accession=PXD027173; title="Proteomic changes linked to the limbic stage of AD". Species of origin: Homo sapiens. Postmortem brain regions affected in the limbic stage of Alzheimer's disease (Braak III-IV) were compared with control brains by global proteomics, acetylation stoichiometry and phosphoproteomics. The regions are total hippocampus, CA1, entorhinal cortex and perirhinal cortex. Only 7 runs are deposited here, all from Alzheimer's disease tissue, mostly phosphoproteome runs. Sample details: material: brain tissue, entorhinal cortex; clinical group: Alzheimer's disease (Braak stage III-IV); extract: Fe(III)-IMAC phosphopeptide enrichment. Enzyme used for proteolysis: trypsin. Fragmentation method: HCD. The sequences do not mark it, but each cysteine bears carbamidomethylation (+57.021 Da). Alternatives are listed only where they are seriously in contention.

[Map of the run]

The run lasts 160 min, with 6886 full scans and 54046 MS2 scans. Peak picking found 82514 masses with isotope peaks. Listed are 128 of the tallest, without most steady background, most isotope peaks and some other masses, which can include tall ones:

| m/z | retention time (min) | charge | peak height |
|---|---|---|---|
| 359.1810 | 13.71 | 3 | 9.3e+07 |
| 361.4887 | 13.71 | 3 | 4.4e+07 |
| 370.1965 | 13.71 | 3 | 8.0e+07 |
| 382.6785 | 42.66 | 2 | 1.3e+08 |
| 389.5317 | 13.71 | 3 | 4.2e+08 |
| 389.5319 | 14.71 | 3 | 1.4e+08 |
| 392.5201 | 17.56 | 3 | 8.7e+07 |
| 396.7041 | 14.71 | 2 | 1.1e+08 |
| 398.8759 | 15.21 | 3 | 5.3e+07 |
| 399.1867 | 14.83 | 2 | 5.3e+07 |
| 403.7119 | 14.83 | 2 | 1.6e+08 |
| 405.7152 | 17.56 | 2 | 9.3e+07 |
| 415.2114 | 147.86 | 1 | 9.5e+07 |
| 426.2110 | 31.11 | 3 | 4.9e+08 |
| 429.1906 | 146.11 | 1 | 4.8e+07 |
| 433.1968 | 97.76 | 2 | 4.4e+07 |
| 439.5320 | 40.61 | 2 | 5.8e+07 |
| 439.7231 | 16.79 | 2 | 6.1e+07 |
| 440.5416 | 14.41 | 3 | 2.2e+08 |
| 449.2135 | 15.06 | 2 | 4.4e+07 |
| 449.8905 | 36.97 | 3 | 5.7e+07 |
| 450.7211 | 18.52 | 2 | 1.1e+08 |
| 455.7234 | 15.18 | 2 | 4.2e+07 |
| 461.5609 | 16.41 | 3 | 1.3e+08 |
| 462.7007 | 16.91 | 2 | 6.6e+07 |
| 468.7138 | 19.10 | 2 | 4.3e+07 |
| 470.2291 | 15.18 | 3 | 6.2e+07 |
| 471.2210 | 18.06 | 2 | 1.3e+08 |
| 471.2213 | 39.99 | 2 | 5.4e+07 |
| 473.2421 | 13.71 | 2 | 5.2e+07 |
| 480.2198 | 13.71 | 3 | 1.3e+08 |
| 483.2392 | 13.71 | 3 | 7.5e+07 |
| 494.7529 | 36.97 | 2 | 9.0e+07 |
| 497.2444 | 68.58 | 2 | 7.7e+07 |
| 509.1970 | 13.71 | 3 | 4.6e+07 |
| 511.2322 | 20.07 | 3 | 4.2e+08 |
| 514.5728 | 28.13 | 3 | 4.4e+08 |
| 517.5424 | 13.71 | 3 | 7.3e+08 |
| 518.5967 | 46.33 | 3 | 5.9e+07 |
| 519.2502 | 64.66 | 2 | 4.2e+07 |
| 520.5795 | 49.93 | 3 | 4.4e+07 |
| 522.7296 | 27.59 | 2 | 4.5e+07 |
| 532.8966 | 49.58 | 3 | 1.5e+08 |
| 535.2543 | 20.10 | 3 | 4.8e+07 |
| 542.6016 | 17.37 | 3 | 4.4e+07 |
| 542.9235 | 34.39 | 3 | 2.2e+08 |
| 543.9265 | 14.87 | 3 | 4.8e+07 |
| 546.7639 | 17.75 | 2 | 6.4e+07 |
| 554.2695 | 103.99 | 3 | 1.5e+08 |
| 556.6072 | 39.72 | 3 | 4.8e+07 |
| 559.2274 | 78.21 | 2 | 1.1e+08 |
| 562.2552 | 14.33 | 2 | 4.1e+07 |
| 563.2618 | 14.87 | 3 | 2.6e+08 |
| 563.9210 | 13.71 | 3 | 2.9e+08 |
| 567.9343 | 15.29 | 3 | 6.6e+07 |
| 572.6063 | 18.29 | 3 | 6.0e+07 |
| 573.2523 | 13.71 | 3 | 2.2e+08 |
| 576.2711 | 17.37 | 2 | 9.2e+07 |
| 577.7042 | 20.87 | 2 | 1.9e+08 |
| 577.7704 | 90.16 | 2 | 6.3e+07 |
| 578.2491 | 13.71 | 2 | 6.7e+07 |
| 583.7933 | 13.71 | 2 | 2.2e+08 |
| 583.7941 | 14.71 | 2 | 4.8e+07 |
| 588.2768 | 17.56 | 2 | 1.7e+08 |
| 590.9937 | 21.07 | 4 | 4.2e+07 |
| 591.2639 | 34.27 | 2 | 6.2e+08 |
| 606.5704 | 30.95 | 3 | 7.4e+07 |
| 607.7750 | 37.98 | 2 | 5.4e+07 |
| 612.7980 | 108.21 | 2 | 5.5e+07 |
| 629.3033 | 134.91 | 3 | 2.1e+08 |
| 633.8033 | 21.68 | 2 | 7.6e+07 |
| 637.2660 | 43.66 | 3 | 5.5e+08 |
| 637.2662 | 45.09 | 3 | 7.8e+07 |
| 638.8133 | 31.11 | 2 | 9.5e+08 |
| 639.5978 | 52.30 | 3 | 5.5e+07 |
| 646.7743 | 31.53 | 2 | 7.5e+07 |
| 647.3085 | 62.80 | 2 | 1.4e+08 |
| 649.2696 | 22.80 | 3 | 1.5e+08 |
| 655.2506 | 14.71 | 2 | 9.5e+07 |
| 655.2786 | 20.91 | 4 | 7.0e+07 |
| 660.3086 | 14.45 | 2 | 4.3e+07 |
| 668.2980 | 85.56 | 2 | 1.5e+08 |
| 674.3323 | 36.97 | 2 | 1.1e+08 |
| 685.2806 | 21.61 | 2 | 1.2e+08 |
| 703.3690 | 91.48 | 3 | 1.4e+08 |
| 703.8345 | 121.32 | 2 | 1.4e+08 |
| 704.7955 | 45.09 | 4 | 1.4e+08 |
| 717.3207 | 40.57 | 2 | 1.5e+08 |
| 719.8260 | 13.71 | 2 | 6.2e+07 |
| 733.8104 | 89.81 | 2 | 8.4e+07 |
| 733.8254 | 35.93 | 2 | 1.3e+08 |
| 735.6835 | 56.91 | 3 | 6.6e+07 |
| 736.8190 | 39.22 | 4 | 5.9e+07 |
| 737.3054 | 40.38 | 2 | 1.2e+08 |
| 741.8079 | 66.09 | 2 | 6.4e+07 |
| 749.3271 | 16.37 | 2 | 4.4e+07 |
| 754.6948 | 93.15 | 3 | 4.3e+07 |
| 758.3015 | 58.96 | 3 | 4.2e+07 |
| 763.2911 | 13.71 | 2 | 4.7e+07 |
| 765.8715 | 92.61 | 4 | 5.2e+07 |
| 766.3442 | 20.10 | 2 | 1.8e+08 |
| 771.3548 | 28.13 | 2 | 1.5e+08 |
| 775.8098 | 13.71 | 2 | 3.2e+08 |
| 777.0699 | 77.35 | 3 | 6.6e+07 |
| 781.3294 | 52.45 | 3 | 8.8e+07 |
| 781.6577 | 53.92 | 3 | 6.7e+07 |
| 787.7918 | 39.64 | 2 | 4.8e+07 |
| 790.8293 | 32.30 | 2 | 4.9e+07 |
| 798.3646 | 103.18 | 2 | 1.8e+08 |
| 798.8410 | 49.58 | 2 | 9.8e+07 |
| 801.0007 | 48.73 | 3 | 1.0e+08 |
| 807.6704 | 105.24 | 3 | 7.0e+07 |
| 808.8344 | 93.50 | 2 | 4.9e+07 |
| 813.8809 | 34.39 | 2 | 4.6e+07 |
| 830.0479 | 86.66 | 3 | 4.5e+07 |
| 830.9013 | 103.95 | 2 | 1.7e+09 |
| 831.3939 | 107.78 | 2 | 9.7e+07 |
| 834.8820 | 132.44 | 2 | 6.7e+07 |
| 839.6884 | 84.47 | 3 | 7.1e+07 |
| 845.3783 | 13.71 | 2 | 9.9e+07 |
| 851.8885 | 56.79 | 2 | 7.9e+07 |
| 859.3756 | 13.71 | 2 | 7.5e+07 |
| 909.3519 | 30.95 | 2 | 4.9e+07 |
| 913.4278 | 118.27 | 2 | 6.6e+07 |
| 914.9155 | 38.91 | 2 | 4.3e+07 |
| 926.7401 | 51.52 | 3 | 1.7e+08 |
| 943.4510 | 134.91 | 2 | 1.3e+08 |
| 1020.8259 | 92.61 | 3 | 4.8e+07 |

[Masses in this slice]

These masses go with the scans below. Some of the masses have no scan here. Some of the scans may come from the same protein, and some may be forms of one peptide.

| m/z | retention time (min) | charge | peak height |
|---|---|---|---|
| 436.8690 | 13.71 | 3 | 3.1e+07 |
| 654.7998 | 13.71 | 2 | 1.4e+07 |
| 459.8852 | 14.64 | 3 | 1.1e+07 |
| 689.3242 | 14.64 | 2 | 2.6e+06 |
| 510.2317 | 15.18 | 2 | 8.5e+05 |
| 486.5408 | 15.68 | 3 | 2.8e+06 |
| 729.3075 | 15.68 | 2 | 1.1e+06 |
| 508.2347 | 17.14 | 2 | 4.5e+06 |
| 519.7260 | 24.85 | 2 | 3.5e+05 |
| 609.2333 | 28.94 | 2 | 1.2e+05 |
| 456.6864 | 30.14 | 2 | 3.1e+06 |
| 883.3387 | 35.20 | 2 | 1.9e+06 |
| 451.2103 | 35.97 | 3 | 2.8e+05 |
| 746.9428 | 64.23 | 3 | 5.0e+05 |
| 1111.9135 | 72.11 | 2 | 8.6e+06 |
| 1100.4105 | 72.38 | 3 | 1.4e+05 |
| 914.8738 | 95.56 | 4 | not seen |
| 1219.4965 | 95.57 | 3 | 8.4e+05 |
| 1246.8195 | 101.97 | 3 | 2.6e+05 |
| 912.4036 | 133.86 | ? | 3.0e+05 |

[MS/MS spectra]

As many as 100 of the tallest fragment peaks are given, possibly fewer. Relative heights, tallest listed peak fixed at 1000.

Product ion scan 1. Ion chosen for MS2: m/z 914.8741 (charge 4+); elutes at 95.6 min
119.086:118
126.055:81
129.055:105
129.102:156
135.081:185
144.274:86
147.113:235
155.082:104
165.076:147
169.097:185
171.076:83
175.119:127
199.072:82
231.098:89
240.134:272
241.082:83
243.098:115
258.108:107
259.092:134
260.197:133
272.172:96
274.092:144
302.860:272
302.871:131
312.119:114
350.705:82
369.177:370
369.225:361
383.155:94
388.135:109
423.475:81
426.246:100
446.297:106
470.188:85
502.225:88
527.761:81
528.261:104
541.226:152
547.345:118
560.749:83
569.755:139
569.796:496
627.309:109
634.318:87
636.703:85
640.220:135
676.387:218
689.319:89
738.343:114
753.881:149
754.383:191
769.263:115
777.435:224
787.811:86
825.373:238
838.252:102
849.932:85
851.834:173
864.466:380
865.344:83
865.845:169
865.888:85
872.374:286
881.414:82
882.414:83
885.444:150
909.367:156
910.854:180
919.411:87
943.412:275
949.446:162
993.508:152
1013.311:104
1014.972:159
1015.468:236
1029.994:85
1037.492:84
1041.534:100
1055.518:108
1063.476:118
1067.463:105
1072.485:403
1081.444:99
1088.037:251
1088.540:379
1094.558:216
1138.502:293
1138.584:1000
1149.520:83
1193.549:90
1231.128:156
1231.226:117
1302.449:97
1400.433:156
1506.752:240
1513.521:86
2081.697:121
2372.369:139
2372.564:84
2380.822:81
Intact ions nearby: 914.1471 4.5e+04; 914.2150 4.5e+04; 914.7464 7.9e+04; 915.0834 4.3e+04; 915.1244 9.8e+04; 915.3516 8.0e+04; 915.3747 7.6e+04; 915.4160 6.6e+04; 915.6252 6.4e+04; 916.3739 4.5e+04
Peptide candidates:
#1 ESES(ph)DQEQEEEIDMTSEKNDETESTETSVLK (0.50)
#2 ES(ph)ESDQEQEEEIDMTSEKNDETESTETSVLK (0.50)
The doubt is over which residue is modified.
Peak identities for the first candidate: y1-H2O at 129.102 | y1 at 147.113 | b2-H2O at 199.072 | y2 at 260.197 | internal-EEE at 388.135 | y4 at 446.297 | y5 at 547.345 | y6 at 676.387 | y7 at 777.435 | y8 at 864.466 | y17^2 at 949.446 | y9 at 993.508 | b8 at 1013.311 | y18^2 at 1014.972 | y18^2 13C at 1015.468 | y19-H2O^2 at 1063.476 | y19^2 at 1072.485 | y10 at 1094.558 | y21^2 at 1193.549 | b11 at 1400.433 | b12 at 1513.521

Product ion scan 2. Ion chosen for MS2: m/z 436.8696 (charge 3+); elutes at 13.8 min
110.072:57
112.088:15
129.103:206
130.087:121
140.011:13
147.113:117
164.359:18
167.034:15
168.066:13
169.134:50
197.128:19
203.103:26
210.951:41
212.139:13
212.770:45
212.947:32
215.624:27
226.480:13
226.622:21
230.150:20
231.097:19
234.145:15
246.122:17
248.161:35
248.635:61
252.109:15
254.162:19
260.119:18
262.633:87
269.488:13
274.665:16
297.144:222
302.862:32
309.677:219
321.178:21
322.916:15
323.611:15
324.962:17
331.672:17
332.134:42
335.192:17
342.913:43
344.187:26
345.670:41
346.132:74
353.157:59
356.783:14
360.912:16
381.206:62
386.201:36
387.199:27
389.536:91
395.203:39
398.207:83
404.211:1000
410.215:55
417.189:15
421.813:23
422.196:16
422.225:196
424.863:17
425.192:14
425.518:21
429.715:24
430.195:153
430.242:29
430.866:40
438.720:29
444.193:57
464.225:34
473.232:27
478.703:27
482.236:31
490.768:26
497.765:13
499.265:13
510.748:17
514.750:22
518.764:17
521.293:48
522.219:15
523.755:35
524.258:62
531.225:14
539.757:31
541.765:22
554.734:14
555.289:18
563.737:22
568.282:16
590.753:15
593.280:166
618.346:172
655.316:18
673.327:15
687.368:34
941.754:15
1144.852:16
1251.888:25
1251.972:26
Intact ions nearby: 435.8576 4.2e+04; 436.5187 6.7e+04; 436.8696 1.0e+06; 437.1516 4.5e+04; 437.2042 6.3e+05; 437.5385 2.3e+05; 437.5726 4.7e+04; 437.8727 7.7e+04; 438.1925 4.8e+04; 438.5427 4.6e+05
Peptide candidates:
#1 TERHS(ph)PVSSTK (0.99)
Peak identities: imm. H at 110.072 | imm. R-NH3 at 112.088 | y1-H2O at 129.103 | y1-NH3 at 130.087 | y1 at 147.113 | internal-PV-CO at 169.134 | internal-PV at 197.128 | a2 at 203.103 | y2-H2O at 230.150 | b2 at 231.097 | y2 at 248.161 | b4^2 at 262.633 | b5-H3PO4^2 at 297.144 | y6^2 at 309.677 | y3 at 335.192 | y7-H3PO4^2 at 344.187 | b6-H3PO4^2 at 345.670 | b5^2 at 346.132 | b3 at 387.199 | b7-H3PO4^2 at 395.203 | p-H3PO4^3 at 404.211 | y4 at 422.225 | p-H2O^3 at 430.866 | b8-H3PO4^2 at 438.720 | b7^2 at 444.193 | b8-H2O^2 at 478.703 | b9-H3PO4^2 at 482.236 | y9-H3PO4^2 at 490.768 | y5 at 521.293 | b9-H2O^2 at 522.219 | b4 at 524.258 | b9^2 at 531.225 | y9^2 at 539.757 | y10-H3PO4^2 at 555.289 | b5-H3PO4 at 593.280 | y6 at 618.346 | y7-H3PO4 at 687.368

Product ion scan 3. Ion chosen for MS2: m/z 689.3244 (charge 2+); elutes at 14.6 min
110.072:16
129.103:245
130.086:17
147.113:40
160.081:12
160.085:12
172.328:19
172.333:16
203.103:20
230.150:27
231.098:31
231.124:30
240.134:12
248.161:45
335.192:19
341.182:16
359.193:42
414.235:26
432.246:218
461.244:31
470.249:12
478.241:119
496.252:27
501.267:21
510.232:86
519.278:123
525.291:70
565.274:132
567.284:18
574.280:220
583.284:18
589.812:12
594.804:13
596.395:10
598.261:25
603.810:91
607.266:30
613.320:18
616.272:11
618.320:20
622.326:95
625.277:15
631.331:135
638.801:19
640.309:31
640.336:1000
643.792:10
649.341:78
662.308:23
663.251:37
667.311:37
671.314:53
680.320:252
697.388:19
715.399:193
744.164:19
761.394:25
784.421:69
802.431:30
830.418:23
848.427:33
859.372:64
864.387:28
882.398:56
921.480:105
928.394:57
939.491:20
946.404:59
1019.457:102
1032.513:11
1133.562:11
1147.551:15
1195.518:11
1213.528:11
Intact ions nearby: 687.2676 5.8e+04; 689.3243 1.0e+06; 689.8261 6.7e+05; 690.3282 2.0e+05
Peptide candidates:
#1 TEKHS(ph)PVSPSTK (0.99)
Peak identities: imm. H at 110.072 | y1-H2O at 129.103 | y1-NH3 at 130.086 | y1 at 147.113 | a2 at 203.103 | y2-H2O at 230.150 | b2 at 231.098 | y2 at 248.161 | y3 at 335.192 | b3-H2O at 341.182 | b3 at 359.193 | y4-H2O at 414.235 | y4 at 432.246 | y9-H3PO4^2 at 461.244 | b4-H2O at 478.241 | b4 at 496.252 | y5-H2O at 501.267 | y9^2 at 510.232 | y5 at 519.278 | y10-H3PO4^2 at 525.291 | b5-H3PO4 at 565.274 | b11-H3PO4^2 at 567.284 | y10^2 at 574.280 | y11-H3PO4^2 at 589.812 | b11-H2O^2 at 607.266 | b11^2 at 616.272 | y11^2 at 638.801 | p-H3PO4^2 at 640.336 | b5 at 663.251 | p-H2O^2 at 680.320 | y7-H2O at 697.388 | y7 at 715.399 | b7-H3PO4 at 761.394 | y8-H3PO4 at 784.421 | b8-H3PO4 at 848.427 | b7 at 859.372 | y8-H2O at 864.387 | y8 at 882.398 | y9-H3PO4 at 921.480 | b8-H2O at 928.394 | b8 at 946.404 | y9 at 1019.457 | b10-H3PO4 at 1032.513 | b11-H3PO4 at 1133.562 | y10 at 1147.551 | b11-H2O at 1213.528

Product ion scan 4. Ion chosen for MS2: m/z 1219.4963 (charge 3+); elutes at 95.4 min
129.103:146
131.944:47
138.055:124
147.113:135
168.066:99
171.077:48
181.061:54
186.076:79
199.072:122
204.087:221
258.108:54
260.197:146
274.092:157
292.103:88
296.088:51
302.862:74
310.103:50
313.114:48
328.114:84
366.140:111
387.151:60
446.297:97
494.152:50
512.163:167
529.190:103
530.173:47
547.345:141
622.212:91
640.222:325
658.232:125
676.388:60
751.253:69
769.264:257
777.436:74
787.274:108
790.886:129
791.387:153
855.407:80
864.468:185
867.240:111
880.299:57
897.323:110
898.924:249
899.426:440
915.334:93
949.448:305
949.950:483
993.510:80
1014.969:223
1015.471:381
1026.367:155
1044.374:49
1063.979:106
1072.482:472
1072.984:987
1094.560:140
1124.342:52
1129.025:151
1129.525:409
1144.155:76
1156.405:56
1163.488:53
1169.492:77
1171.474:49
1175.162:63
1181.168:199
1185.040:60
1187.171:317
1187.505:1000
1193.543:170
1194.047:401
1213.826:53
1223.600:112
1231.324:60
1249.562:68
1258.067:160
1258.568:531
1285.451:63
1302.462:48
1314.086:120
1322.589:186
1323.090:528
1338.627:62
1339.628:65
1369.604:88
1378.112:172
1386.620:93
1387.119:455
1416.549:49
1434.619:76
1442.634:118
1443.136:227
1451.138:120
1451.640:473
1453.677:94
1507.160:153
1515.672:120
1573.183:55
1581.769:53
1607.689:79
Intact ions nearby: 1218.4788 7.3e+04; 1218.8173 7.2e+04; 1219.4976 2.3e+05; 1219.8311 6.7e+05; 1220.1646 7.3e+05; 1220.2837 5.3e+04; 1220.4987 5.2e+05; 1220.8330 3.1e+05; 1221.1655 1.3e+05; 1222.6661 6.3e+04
Peptide candidates:
#1 ESES(ph)DQEQEEEIDMTSEKNDETESTETSVLK (0.55)
#2 ES(ph)ESDQEQEEEIDMTSEKNDETESTETSVLK (0.40)
The doubt is over which residue is modified.
Peak identities for the first candidate: y1-H2O at 129.103 | y1 at 147.113 | b2-H2O at 199.072 | y2 at 260.197 | b3-H2O at 328.114 | internal-EQE at 387.151 | y4 at 446.297 | b5-H3PO4 at 530.173 | y5 at 547.345 | b6-H3PO4 at 658.232 | y6 at 676.388 | y7 at 777.436 | b7-H3PO4 at 787.274 | y14^2 at 790.886 | y14^2 13C at 791.387 | y15^2 at 855.407 | y8 at 864.468 | b7-H2O at 867.240 | y16^2 at 898.924 | y16^2 13C at 899.426 | b8-H3PO4 at 915.334 | y17^2 at 949.448 | y17^2 13C at 949.950 | y9 at 993.510 | y18^2 at 1014.969 | y18^2 13C at 1015.471 | b9-H3PO4 at 1044.374 | y19^2 at 1072.482 | y19^2 13C at 1072.984 | y10 at 1094.560 | b9-H2O at 1124.342 | y20^2 at 1129.025 | y21-NH3^2 at 1185.040 | y21^2 at 1193.543 | y21^2 13C at 1194.047 | p-NH3^3 at 1213.826 | y11 at 1223.600 | y22-NH3^2 at 1249.562 | y22^2 at 1258.067 | b11-H3PO4 at 1302.462 | y23-NH3^2 at 1314.086 | y23^2 at 1322.589 | y23^2 13C at 1323.090 | y12 at 1338.627 | y12 13C at 1339.628 | y24-NH3^2 at 1378.112 | y24^2 at 1386.620 | y25-NH3^2 at 1442.634 | y25-NH3^2 13C at 1443.136 | y25^2 at 1451.138

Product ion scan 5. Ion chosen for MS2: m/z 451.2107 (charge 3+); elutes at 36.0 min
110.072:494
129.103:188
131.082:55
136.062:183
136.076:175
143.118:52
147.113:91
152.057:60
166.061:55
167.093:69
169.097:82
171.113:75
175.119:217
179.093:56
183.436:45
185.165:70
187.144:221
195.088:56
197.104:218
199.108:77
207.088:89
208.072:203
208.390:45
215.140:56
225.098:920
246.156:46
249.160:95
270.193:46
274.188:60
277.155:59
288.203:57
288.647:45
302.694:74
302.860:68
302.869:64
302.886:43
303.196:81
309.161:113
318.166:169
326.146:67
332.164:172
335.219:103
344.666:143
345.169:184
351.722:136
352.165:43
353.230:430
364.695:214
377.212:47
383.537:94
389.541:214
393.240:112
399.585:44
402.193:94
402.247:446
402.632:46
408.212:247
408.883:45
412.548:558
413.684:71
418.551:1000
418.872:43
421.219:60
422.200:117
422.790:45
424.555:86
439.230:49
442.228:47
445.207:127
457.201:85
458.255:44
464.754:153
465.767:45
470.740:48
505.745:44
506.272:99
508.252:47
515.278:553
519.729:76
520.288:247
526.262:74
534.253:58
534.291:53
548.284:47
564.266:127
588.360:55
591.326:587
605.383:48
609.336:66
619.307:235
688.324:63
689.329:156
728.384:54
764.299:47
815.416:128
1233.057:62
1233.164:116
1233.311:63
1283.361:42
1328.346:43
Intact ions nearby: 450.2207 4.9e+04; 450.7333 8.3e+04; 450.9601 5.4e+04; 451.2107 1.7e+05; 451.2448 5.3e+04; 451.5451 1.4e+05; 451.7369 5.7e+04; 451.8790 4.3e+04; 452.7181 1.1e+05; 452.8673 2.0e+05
Peptide candidates:
#1 SHTLSHAS(ph)YLR (0.99)
Peak identities: imm. H at 110.072 | imm. Y at 136.076 | y1 at 175.119 | internal-TL-CO at 187.144 | a2 at 197.104 | b2-H2O at 207.088 | internal-TL at 215.140 | b2 at 225.098 | internal-YL-CO at 249.160 | y2-H2O at 270.193 | internal-YL at 277.155 | y2 at 288.203 | b3 at 326.146 | b6^2 at 332.164 | y6-H3PO4^2 at 364.695 | b8-H3PO4^2 at 402.193 | y7-H3PO4^2 at 408.212 | y6^2 at 413.684 | p-H3PO4^3 at 418.551 | b4-H2O at 421.219 | y10^3 at 422.200 | b4 at 439.230 | p-H2O^3 at 445.207 | y7^2 at 457.201 | y8-H3PO4^2 at 464.754 | b5-H2O at 508.252 | y9-H3PO4^2 at 515.278 | y4-H3PO4 at 520.288 | b5 at 526.262 | y9^2 at 564.266 | y5-H3PO4 at 591.326 | y6-H3PO4 at 728.384 | y7-H3PO4 at 815.416

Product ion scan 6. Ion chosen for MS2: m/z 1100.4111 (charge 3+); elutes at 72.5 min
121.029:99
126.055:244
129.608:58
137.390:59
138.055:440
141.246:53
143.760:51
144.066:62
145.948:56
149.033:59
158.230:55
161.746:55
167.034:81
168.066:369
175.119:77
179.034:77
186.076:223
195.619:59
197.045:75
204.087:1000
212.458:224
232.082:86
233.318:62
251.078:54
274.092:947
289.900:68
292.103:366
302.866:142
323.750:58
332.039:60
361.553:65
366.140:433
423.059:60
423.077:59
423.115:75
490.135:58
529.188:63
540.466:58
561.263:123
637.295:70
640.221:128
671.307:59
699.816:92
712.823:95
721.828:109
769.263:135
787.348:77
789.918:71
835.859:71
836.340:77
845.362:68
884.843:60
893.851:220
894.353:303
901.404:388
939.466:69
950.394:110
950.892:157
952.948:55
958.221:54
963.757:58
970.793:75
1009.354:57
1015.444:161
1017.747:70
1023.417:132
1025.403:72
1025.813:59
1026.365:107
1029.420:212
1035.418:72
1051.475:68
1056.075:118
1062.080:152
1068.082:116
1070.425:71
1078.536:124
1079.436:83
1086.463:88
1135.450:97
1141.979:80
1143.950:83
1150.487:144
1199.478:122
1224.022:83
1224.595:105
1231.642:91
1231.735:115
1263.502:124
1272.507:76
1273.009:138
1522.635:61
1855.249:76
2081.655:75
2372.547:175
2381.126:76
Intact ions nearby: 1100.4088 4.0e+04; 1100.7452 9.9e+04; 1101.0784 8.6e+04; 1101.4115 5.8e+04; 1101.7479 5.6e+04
Peptide candidates:
#1 ESES(ph)DQEQEEEIDMTS(ph)EKNPQDEQER (0.50)
#2 ES(ph)ESDQEQEEEIDMTS(ph)EKNPQDEQER (0.45)
The doubt is over which residue is modified.
Peak identities for the first candidate: y1 at 175.119 | y4 at 561.263 | y11-H3PO4^2 at 671.307 | y12-H3PO4^2 at 721.828 | y13-H3PO4^2 at 787.348 | y13^2 at 836.340 | y14-H2O^2 at 884.843 | y14^2 at 893.851 | y14^2 13C at 894.353 | y7 at 901.404 | y15^2 at 950.394 | y15^2 13C at 950.892 | y8 at 1015.444 | y17-H2O^2 at 1070.425 | y17^2 at 1079.436 | y18-NH3^2 at 1135.450 | y18^2 at 1143.950 | y19-NH3^2 at 1199.478 | y20^2 at 1272.507 | y20^2 13C at 1273.009

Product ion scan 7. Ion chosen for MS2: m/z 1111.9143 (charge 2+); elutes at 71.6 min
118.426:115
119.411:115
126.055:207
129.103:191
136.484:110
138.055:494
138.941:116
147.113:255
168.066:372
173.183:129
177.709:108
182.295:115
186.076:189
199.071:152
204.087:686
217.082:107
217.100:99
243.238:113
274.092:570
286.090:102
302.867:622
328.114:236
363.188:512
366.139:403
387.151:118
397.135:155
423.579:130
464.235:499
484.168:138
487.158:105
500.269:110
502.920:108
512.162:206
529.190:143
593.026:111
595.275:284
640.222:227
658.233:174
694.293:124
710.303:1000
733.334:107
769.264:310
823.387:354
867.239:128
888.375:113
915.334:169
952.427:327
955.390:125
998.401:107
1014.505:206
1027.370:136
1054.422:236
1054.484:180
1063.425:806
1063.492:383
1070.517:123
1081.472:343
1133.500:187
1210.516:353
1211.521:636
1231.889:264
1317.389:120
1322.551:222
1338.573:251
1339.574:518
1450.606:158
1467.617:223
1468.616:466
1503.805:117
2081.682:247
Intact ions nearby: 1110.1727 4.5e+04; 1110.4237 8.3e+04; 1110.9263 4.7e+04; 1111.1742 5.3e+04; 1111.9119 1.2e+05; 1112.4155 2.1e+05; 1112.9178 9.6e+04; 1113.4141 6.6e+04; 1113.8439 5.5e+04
Peptide candidates:
#1 ESES(ph)DQEQEEEIDMTSEK (0.80)
#2 ES(ph)ESDQEQEEEIDMTSEK (0.20)
The doubt is over which residue is modified.
Peak identities for the first candidate: y1-H2O at 129.103 | y1 at 147.113 | b2-H2O at 199.071 | b2 at 217.082 | b3-H2O at 328.114 | y3 at 363.188 | internal-EQE at 387.151 | y4 at 464.235 | y5 at 595.275 | b6-H3PO4 at 658.233 | y6 at 710.303 | y7 at 823.387 | b7-H2O at 867.239 | b8-H3PO4 at 915.334 | y8 at 952.427 | y17-H3PO4^2 at 998.401 | y9 at 1081.472 | y10 at 1210.516 | y11 at 1338.573 | y12 at 1467.617

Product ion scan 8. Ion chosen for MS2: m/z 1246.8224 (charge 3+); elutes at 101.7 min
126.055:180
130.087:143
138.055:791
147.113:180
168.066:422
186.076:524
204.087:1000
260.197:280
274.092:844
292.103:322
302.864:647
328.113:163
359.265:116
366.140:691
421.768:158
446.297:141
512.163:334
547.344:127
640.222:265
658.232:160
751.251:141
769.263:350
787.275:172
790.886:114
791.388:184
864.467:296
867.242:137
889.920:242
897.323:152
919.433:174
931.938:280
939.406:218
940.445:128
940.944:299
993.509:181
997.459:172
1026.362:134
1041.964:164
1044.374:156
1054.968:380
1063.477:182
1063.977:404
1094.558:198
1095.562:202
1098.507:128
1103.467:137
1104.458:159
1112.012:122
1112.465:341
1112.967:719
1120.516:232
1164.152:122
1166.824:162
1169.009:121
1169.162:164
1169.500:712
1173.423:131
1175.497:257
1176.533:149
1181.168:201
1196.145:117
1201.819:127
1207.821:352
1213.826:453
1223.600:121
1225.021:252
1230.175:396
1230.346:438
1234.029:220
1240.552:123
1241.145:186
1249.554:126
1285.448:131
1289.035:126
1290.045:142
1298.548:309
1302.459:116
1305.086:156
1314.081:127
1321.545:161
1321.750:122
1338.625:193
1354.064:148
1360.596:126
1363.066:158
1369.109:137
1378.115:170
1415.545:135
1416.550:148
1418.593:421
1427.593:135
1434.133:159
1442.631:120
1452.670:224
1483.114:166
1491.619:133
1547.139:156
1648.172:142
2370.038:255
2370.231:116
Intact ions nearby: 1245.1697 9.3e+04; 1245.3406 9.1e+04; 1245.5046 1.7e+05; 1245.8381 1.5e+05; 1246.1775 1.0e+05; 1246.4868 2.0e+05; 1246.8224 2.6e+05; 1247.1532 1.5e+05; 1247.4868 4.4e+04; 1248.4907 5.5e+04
Peptide candidates:
#1 ESES(ph)DQEQEEEIDMTS(ph)EKNDETESTETSVLK as its M+2 isotope (0.50)
#2 ES(ph)ESDQEQEEEIDMTS(ph)EKNDETESTETSVLK as its M+2 isotope (0.40)
The doubt is over which residue is modified.
Peak identities for the first candidate: y1-NH3 at 130.087 | y1 at 147.113 | y2 at 260.197 | b3-H2O at 328.113 | y3 at 359.265 | y4 at 446.297 | y5 at 547.344 | b6-H3PO4 at 658.232 | b7-H3PO4 at 787.275 | y14^2 at 790.886 | y14^2 13C at 791.388 | y8 at 864.467 | b7-H2O at 867.242 | y16-H3PO4^2 at 889.920 | y17-H3PO4^2 at 940.445 | y17-H3PO4^2 13C at 940.944 | y9 at 993.509 | b9-H3PO4 at 1044.374 | y19-H3PO4^2 at 1063.477 | y19-H3PO4^2 13C at 1063.977 | y10 at 1094.558 | y10 13C at 1095.562 | y19-H2O^2 at 1103.467 | y19^2 at 1112.465 | y19^2 13C at 1112.967 | y20^2 at 1169.009 | y20^2 13C at 1169.500 | b10-H3PO4 at 1173.423 | y11 at 1223.600 | y21-NH3^2 at 1225.021 | y22-H2O^2 at 1289.035 | b11-H3PO4 at 1302.459 | y12 at 1338.625 | y23-NH3^2 at 1354.064 | b12-H3PO4 at 1415.545 | b12-H3PO4 13C at 1416.550 | y13 at 1452.670

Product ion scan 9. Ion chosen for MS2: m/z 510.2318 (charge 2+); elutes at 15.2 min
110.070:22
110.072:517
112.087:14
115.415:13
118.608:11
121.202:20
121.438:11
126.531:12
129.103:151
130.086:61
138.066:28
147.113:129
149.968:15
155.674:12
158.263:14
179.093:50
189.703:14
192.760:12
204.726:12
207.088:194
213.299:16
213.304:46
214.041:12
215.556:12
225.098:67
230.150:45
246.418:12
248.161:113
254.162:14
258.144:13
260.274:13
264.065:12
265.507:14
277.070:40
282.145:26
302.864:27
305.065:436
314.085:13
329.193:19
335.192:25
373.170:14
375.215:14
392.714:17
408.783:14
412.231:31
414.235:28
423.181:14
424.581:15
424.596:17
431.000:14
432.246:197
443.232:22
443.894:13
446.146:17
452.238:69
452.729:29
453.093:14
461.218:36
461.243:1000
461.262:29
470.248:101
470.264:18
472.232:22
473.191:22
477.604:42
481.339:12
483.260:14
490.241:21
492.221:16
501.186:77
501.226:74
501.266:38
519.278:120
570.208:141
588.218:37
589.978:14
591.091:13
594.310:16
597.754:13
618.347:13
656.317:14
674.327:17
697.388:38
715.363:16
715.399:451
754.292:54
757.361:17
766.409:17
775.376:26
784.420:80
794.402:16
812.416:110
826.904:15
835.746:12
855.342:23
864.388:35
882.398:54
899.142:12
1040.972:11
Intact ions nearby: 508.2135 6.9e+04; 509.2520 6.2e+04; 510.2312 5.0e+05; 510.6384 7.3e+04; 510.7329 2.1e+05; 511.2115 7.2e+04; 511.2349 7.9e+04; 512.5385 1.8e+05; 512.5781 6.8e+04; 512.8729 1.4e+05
Relative to scan 3, this peptide measures about 358.19 Da lighter. Recurring here: scan 3's y1, y2, y3, y4, y5, y7 and y8. Shifted by that mass: that scan's b5 to 305.065 (b2 here), b7 to 501.186 (b4 here), b8 to 588.218 (b5 here).
Peptide candidates:
#1 HS(ph)PVSPSTK (0.99)
Peak identities: imm. H at 110.072 | y1-H2O at 129.103 | y1-NH3 at 130.086 | y1 at 147.113 | b2-H3PO4 at 207.088 | y2-H2O at 230.150 | y2 at 248.161 | a2 at 277.070 | b2 at 305.065 | y3 at 335.192 | internal-SPST at 373.170 | y8-H3PO4^2 at 392.714 | y4-H2O at 414.235 | y4 at 432.246 | p-H3PO4^2 at 461.243 | a4 at 473.191 | b5-H3PO4 at 490.241 | b4 at 501.186 | p-H2O^2 at 501.226 | y5-H2O at 501.266 | y5 at 519.278 | b5-H2O at 570.208 | b5 at 588.218 | y6 at 618.347 | b7-H3PO4 at 674.327 | y7-H2O at 697.388 | y7 at 715.399 | b7-H2O at 754.292 | b8-H3PO4 at 775.376 | y8-H3PO4 at 784.420 | b8-H2O at 855.342 | y8-H2O at 864.388 | y8 at 882.398

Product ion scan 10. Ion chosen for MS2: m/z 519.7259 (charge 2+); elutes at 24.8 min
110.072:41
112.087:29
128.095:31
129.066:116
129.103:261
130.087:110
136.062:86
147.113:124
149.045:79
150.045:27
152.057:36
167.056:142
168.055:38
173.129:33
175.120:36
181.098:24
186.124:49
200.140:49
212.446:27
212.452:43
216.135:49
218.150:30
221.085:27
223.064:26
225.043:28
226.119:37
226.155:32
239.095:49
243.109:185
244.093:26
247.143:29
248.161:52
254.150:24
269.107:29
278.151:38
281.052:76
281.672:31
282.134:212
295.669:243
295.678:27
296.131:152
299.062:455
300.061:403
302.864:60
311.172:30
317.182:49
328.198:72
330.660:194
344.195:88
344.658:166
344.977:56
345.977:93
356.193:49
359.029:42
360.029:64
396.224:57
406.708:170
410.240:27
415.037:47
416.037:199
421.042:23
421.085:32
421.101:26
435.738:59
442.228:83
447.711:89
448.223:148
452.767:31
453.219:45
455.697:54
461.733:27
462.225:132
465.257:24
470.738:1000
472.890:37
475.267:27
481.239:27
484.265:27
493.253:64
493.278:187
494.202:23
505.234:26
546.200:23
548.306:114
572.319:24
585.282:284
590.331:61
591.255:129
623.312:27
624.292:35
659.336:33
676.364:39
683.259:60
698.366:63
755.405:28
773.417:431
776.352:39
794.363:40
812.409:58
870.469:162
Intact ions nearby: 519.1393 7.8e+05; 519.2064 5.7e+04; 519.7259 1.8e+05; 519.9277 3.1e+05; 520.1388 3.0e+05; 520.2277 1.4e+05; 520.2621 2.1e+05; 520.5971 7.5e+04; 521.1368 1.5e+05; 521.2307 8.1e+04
Peptide candidates:
#1 GANIHMS(ph)TK (0.95)
Peak identities: imm. H at 110.072 | b2 at 129.066 | y1-H2O at 129.103 | y1-NH3 at 130.087 | y1 at 147.113 | b3 at 243.109 | y2 at 248.161 | y3-H3PO4 at 317.182 | a4 at 328.198 | b4 at 356.193 | y7-H3PO4^2 at 406.708 | y8-H3PO4^2 at 442.228 | y4-H3PO4 at 448.223 | y7^2 at 455.697 | a5 at 465.257 | p-H3PO4^2 at 470.738 | b5 at 493.253 | y4 at 546.200 | y5-H3PO4 at 585.282 | b6 at 624.292 | y5 at 683.259 | y6-H3PO4 at 698.366 | b8-H3PO4 at 794.363 | y7-H3PO4 at 812.409

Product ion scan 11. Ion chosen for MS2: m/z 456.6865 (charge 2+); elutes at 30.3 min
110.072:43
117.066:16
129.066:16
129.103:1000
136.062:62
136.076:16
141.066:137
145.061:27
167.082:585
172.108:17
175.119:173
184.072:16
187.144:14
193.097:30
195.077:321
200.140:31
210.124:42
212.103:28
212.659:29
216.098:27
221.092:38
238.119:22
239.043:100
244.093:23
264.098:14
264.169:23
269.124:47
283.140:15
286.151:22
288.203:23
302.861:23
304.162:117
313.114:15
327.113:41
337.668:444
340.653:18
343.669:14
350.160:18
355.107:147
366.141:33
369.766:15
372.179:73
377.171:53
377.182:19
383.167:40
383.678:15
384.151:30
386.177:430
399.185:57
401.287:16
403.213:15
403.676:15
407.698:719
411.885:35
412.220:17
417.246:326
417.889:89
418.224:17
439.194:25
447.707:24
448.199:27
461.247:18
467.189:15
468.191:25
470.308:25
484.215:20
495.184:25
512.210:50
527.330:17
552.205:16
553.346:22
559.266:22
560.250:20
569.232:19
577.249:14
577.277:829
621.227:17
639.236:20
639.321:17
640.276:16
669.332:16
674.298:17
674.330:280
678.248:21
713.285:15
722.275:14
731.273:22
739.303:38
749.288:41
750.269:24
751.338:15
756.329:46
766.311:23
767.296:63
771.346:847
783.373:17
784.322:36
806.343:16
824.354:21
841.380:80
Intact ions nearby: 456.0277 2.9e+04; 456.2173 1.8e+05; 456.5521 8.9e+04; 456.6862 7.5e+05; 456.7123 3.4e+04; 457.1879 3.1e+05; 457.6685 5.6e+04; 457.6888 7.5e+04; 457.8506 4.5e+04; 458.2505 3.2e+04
Peptide candidates:
#1 AS(ph)PCLER (0.99)
Peak identities: b2-H3PO4 at 141.066 | y1 at 175.119 | b3-H3PO4 at 238.119 | b2 at 239.043 | y2-H2O at 286.151 | y2 at 304.162 | y5^2 at 337.668 | y6-H3PO4^2 at 372.179 | p-H3PO4^2 at 407.698 | y3 at 417.246 | y4-H2O at 559.266 | y4-NH3 at 560.250 | y4 at 577.277 | b6-H3PO4 at 640.276 | y5 at 674.330

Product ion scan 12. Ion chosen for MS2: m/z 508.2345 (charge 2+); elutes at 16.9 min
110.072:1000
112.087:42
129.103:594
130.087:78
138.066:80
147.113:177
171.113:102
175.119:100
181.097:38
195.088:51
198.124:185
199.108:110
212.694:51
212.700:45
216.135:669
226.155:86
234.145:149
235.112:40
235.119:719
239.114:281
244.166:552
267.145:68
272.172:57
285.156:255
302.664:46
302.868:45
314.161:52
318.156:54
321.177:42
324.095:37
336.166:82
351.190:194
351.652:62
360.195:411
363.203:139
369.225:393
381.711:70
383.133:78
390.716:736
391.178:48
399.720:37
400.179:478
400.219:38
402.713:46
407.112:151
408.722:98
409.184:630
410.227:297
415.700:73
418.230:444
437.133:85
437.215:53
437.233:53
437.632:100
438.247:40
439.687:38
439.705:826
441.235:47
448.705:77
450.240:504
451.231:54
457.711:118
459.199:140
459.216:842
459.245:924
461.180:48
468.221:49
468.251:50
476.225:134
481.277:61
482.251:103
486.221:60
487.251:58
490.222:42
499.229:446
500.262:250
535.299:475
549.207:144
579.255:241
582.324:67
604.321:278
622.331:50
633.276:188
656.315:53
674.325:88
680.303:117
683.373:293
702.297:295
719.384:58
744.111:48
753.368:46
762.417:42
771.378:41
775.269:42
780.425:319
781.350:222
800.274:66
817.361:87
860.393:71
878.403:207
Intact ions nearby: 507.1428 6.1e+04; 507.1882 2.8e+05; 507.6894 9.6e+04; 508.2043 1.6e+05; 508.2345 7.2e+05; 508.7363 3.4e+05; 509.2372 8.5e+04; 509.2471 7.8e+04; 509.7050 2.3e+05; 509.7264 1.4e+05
Peptide candidates:
#1 HPPVS(ph)PSSK (0.99)
Peak identities: imm. H at 110.072 | y1-H2O at 129.103 | y1-NH3 at 130.087 | y1 at 147.113 | y2-H2O at 216.135 | y2 at 234.145 | b2 at 235.119 | b3-H2O at 314.161 | y3 at 321.177 | y8-H3PO4^2 at 390.716 | y7^2 at 391.178 | y4-H2O at 400.219 | y4 at 418.230 | y8^2 at 439.705 | p-H3PO4^2 at 459.245 | internal-PPVS(ph) at 461.180 | y5-H3PO4 at 487.251 | p-H2O^2 at 499.229 | b5-H3PO4 at 500.262 | y7-H3PO4 at 683.373 | b8-H3PO4 at 771.378 | y8-H3PO4 at 780.425 | y7 at 781.350 | y8-H2O at 860.393 | y8 at 878.403

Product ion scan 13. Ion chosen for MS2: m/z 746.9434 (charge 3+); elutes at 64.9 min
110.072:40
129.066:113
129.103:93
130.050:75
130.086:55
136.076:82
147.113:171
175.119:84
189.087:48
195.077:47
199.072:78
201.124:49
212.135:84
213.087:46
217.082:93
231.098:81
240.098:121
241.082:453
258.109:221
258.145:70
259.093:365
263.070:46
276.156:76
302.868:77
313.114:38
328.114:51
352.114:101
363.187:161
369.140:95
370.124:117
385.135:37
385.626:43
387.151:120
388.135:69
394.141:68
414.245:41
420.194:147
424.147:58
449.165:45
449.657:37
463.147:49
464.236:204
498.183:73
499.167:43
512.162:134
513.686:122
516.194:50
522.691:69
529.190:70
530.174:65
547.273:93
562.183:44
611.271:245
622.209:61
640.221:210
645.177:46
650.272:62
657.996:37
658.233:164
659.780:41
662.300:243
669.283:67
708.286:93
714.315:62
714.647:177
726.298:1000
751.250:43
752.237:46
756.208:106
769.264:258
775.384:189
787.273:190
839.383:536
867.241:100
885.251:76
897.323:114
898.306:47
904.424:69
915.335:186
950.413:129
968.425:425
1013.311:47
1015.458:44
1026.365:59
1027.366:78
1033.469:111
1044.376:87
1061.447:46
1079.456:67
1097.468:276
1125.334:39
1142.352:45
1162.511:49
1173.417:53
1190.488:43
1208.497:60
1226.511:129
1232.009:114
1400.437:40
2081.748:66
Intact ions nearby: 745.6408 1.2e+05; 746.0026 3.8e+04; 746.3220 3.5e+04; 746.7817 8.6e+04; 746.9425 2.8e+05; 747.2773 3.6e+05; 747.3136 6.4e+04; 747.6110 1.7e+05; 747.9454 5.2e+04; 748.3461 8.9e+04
Peptide candidates:
#1 ESES(ph)DQEQEEEIDM(ox)TSEK (0.90)
#2 ES(ph)ESDQEQEEEIDM(ox)TSEK (0.10)
The doubt is over which residue is modified.
Peak identities for the first candidate: y1-H2O at 129.103 | y1-NH3 at 130.086 | y1 at 147.113 | a2 at 189.087 | b2-H2O at 199.072 | b2 at 217.082 | internal-EE-CO at 231.098 | internal-QE-H2O at 240.098 | internal-EE-H2O at 241.082 | internal-QE at 258.109 | y2-H2O at 258.145 | internal-EE at 259.093 | internal-DM(ox) at 263.070 | y2 at 276.156 | b3-H2O at 328.114 | y3 at 363.187 | internal-EQE-H2O at 369.140 | internal-EEE-H2O at 370.124 | internal-EQE at 387.151 | internal-EEE at 388.135 | y7^2 at 420.194 | y4 at 464.236 | internal-EQEE at 516.194 | b5-H3PO4 at 530.174 | y5-CH4SO at 547.273 | y5 at 611.271 | b6-H3PO4 at 658.233 | y6-CH4SO at 662.300 | y6-H2O at 708.286 | y6 at 726.298 | b6 at 756.208 | y7-CH4SO at 775.384 | b7-H3PO4 at 787.273 | y7 at 839.383 | b7-H2O at 867.241 | b7 at 885.251 | y8-CH4SO at 904.424 | b8-H3PO4 at 915.335 | y8-H2O at 950.413 | y8 at 968.425 | b8 at 1013.311 | y9-CH4SO at 1033.469 | b9-H3PO4 at 1044.376 | y9-H2O at 1079.456 | y9 at 1097.468 | b9-NH3 at 1125.334 | b9 at 1142.352 | y10-CH4SO at 1162.511 | b10-H3PO4 at 1173.417 | y10-H2O at 1208.497 | y10 at 1226.511 | b11 at 1400.437

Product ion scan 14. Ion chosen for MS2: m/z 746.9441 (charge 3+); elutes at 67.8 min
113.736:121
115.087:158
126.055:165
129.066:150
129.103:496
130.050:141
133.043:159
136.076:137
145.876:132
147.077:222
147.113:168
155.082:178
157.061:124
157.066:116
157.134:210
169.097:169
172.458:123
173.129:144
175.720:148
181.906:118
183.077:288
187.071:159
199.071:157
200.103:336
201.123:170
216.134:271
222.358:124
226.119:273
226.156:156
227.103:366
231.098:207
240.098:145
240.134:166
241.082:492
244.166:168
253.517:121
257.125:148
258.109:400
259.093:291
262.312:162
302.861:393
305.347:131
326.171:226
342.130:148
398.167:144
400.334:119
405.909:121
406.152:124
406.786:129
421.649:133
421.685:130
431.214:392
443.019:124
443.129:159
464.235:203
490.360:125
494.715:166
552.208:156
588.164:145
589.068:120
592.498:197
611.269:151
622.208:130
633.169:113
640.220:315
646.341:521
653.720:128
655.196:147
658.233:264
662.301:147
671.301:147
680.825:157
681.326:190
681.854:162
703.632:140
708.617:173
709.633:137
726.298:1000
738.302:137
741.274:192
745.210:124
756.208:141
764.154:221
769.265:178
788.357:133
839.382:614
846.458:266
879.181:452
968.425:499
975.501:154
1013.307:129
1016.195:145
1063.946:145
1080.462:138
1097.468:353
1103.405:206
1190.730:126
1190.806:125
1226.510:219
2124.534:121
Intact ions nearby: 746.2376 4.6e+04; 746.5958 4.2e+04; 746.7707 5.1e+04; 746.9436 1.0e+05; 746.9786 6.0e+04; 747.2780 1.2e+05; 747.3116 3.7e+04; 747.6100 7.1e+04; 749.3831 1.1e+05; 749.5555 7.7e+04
Same precursor as scan 13, but 3 min later. A modification may sit on another residue here, which would move the fragments between the two sites. Shared peaks include scan 13's y1, y4, y5, y6, y7, y8, y9 and y10.
Peptide candidates:
#1 ES(ph)ESDQEQEEEIDM(ox)TSEK (0.55)
#2 ESES(ph)DQEQEEEIDM(ox)TSEK (0.45)
The doubt is over which residue is modified.
Peak identities for the first candidate: y1-H2O at 129.103 | y1 at 147.113 | b2-H3PO4 at 199.071 | y4 at 464.235 | y5 at 611.269 | b6-H3PO4 at 658.233 | y6-CH4SO at 662.301 | y6 at 726.298 | b6 at 756.208 | y7 at 839.382 | y8 at 968.425 | b8 at 1013.307 | y9 at 1097.468 | y10 at 1226.510

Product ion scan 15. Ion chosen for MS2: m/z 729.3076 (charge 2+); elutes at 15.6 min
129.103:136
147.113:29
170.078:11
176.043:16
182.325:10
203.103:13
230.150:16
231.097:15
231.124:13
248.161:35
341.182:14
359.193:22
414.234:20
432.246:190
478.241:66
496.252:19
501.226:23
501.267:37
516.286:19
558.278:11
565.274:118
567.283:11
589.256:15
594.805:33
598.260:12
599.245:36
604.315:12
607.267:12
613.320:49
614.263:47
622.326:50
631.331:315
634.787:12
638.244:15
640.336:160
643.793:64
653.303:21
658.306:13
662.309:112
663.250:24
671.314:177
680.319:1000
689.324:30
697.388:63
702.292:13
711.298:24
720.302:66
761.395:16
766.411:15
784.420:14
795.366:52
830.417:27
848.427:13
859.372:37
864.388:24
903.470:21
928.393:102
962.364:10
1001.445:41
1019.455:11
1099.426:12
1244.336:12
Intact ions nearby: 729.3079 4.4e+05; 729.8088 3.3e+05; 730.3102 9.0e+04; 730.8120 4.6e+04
Against scan 3, this peptide measures about 79.97 Da heavier. The peaks in common include scan 3's b2, b3, b4, b5, b7, y1, y2 and y4. Shifted by that mass, divided by the ion's charge: scan 3's y5 to 599.245, y7 to 795.366, y8 to 962.364, y9 to 1099.426, y10^2 to 614.263.
Peptide candidates:
#1 TEKHS(ph)PVS(ph)PSTK (0.95)
Peak identities: y1-H2O at 129.103 | y1 at 147.113 | a2 at 203.103 | y2-H2O at 230.150 | b2 at 231.097 | y2 at 248.161 | b3-H2O at 341.182 | b3 at 359.193 | y4-H2O at 414.234 | y4 at 432.246 | b4-H2O at 478.241 | b4 at 496.252 | y9-H3PO4^2 at 501.226 | y5-H3PO4 at 501.267 | b5-H3PO4 at 565.274 | y5 at 599.245 | b11-H3PO4^2 at 607.267 | y10^2 at 614.263 | b5 at 663.250 | p-H3PO4^2 at 680.319 | y7-H3PO4 at 697.388 | p-H2O^2 at 720.302 | b7-H3PO4 at 761.395 | y7 at 795.366 | b7 at 859.372 | y8-H3PO4 at 864.388 | b8-H3PO4 at 928.393 | y8 at 962.364 | y9-H3PO4 at 1001.445 | y9 at 1099.426

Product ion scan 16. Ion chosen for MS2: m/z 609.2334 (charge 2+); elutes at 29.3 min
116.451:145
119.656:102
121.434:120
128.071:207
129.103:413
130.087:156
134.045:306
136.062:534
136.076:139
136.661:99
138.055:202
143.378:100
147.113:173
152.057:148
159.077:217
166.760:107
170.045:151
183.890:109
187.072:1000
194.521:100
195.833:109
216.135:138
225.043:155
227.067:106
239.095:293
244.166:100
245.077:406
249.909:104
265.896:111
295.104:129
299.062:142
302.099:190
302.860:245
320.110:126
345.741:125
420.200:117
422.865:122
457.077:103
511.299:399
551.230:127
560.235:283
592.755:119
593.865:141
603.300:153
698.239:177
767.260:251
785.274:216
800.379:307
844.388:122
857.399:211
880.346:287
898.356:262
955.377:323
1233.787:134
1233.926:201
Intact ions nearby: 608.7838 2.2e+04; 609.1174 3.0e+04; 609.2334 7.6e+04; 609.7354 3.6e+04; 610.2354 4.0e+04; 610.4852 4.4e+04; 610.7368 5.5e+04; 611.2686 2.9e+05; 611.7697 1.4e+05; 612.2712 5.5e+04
Peptide candidates:
#1 KGSS(ph)EESLGED (0.55)
#2 KGS(ph)SEESLGED (0.40)
The doubt is over which residue is modified.
Peak identities for the first candidate: y1 at 134.045 | y2-H2O at 245.077 | y3-H2O at 302.099 | y3 at 320.110 | b6 at 698.239 | b7-H2O at 767.260 | b7 at 785.274 | b8-H3PO4 at 800.379 | b9-H3PO4 at 857.399 | b8-H2O at 880.346 | b8 at 898.356 | b9 at 955.377

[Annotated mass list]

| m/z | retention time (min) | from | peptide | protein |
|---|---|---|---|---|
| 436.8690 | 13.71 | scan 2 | TERHS(ph)PVSSTK | ANK2 |
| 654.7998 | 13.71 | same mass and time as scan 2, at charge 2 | TERHS(ph)PVSSTK | ANK2 |
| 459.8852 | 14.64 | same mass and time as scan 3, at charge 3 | TEKHS(ph)PVSPSTK | ANK2 |
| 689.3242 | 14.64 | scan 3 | TEKHS(ph)PVSPSTK | ANK2 |
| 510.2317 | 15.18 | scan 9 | HS(ph)PVSPSTK | ANK2 |
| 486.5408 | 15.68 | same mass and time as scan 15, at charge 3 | TEKHS(ph)PVS(ph)PSTK | ANK2 |
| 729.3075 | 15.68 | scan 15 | TEKHS(ph)PVS(ph)PSTK | ANK2 |
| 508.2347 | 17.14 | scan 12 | HPPVS(ph)PSSK | ANK2 |
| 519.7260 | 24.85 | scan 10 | GANIHMS(ph)TK | ANK2 |
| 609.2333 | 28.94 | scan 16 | KGSS(ph)EESLGED (site uncertain) | ANK2 |
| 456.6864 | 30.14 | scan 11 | AS(ph)PCLER | a variant or close relative of ANK2 |
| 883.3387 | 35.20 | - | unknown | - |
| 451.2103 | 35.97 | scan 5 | SHTLSHAS(ph)YLR | ANK2 |
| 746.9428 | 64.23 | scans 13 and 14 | ESES(ph)DQEQEEEIDM(ox)TSEK (site uncertain) | ANK2 |
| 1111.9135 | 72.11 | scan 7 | ESES(ph)DQEQEEEIDMTSEK (site uncertain) | ANK2 |
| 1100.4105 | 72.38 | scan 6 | ESES(ph)DQEQEEEIDMTS(ph)EKNPQDEQER (site uncertain) | a variant or close relative of ANK2 |
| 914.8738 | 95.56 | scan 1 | ESES(ph)DQEQEEEIDMTSEKNDETESTETSVLK (site uncertain) | ANK2 |
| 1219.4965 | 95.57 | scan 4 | ESES(ph)DQEQEEEIDMTSEKNDETESTETSVLK (site uncertain) | ANK2 |
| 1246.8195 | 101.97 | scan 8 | ESES(ph)DQEQEEEIDMTS(ph)EKNDETESTETSVLK as its M+2 isotope (site uncertain) | ANK2 |
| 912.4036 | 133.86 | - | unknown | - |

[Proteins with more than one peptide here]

- Scans 1, 2, 3, 4, 5, 6, 7, 8, 9, 10, 11, 12, 13, 14, 15 and 16: 11 peptides of Ankyrin-2 (ANK2, Q01484) or of its close relatives.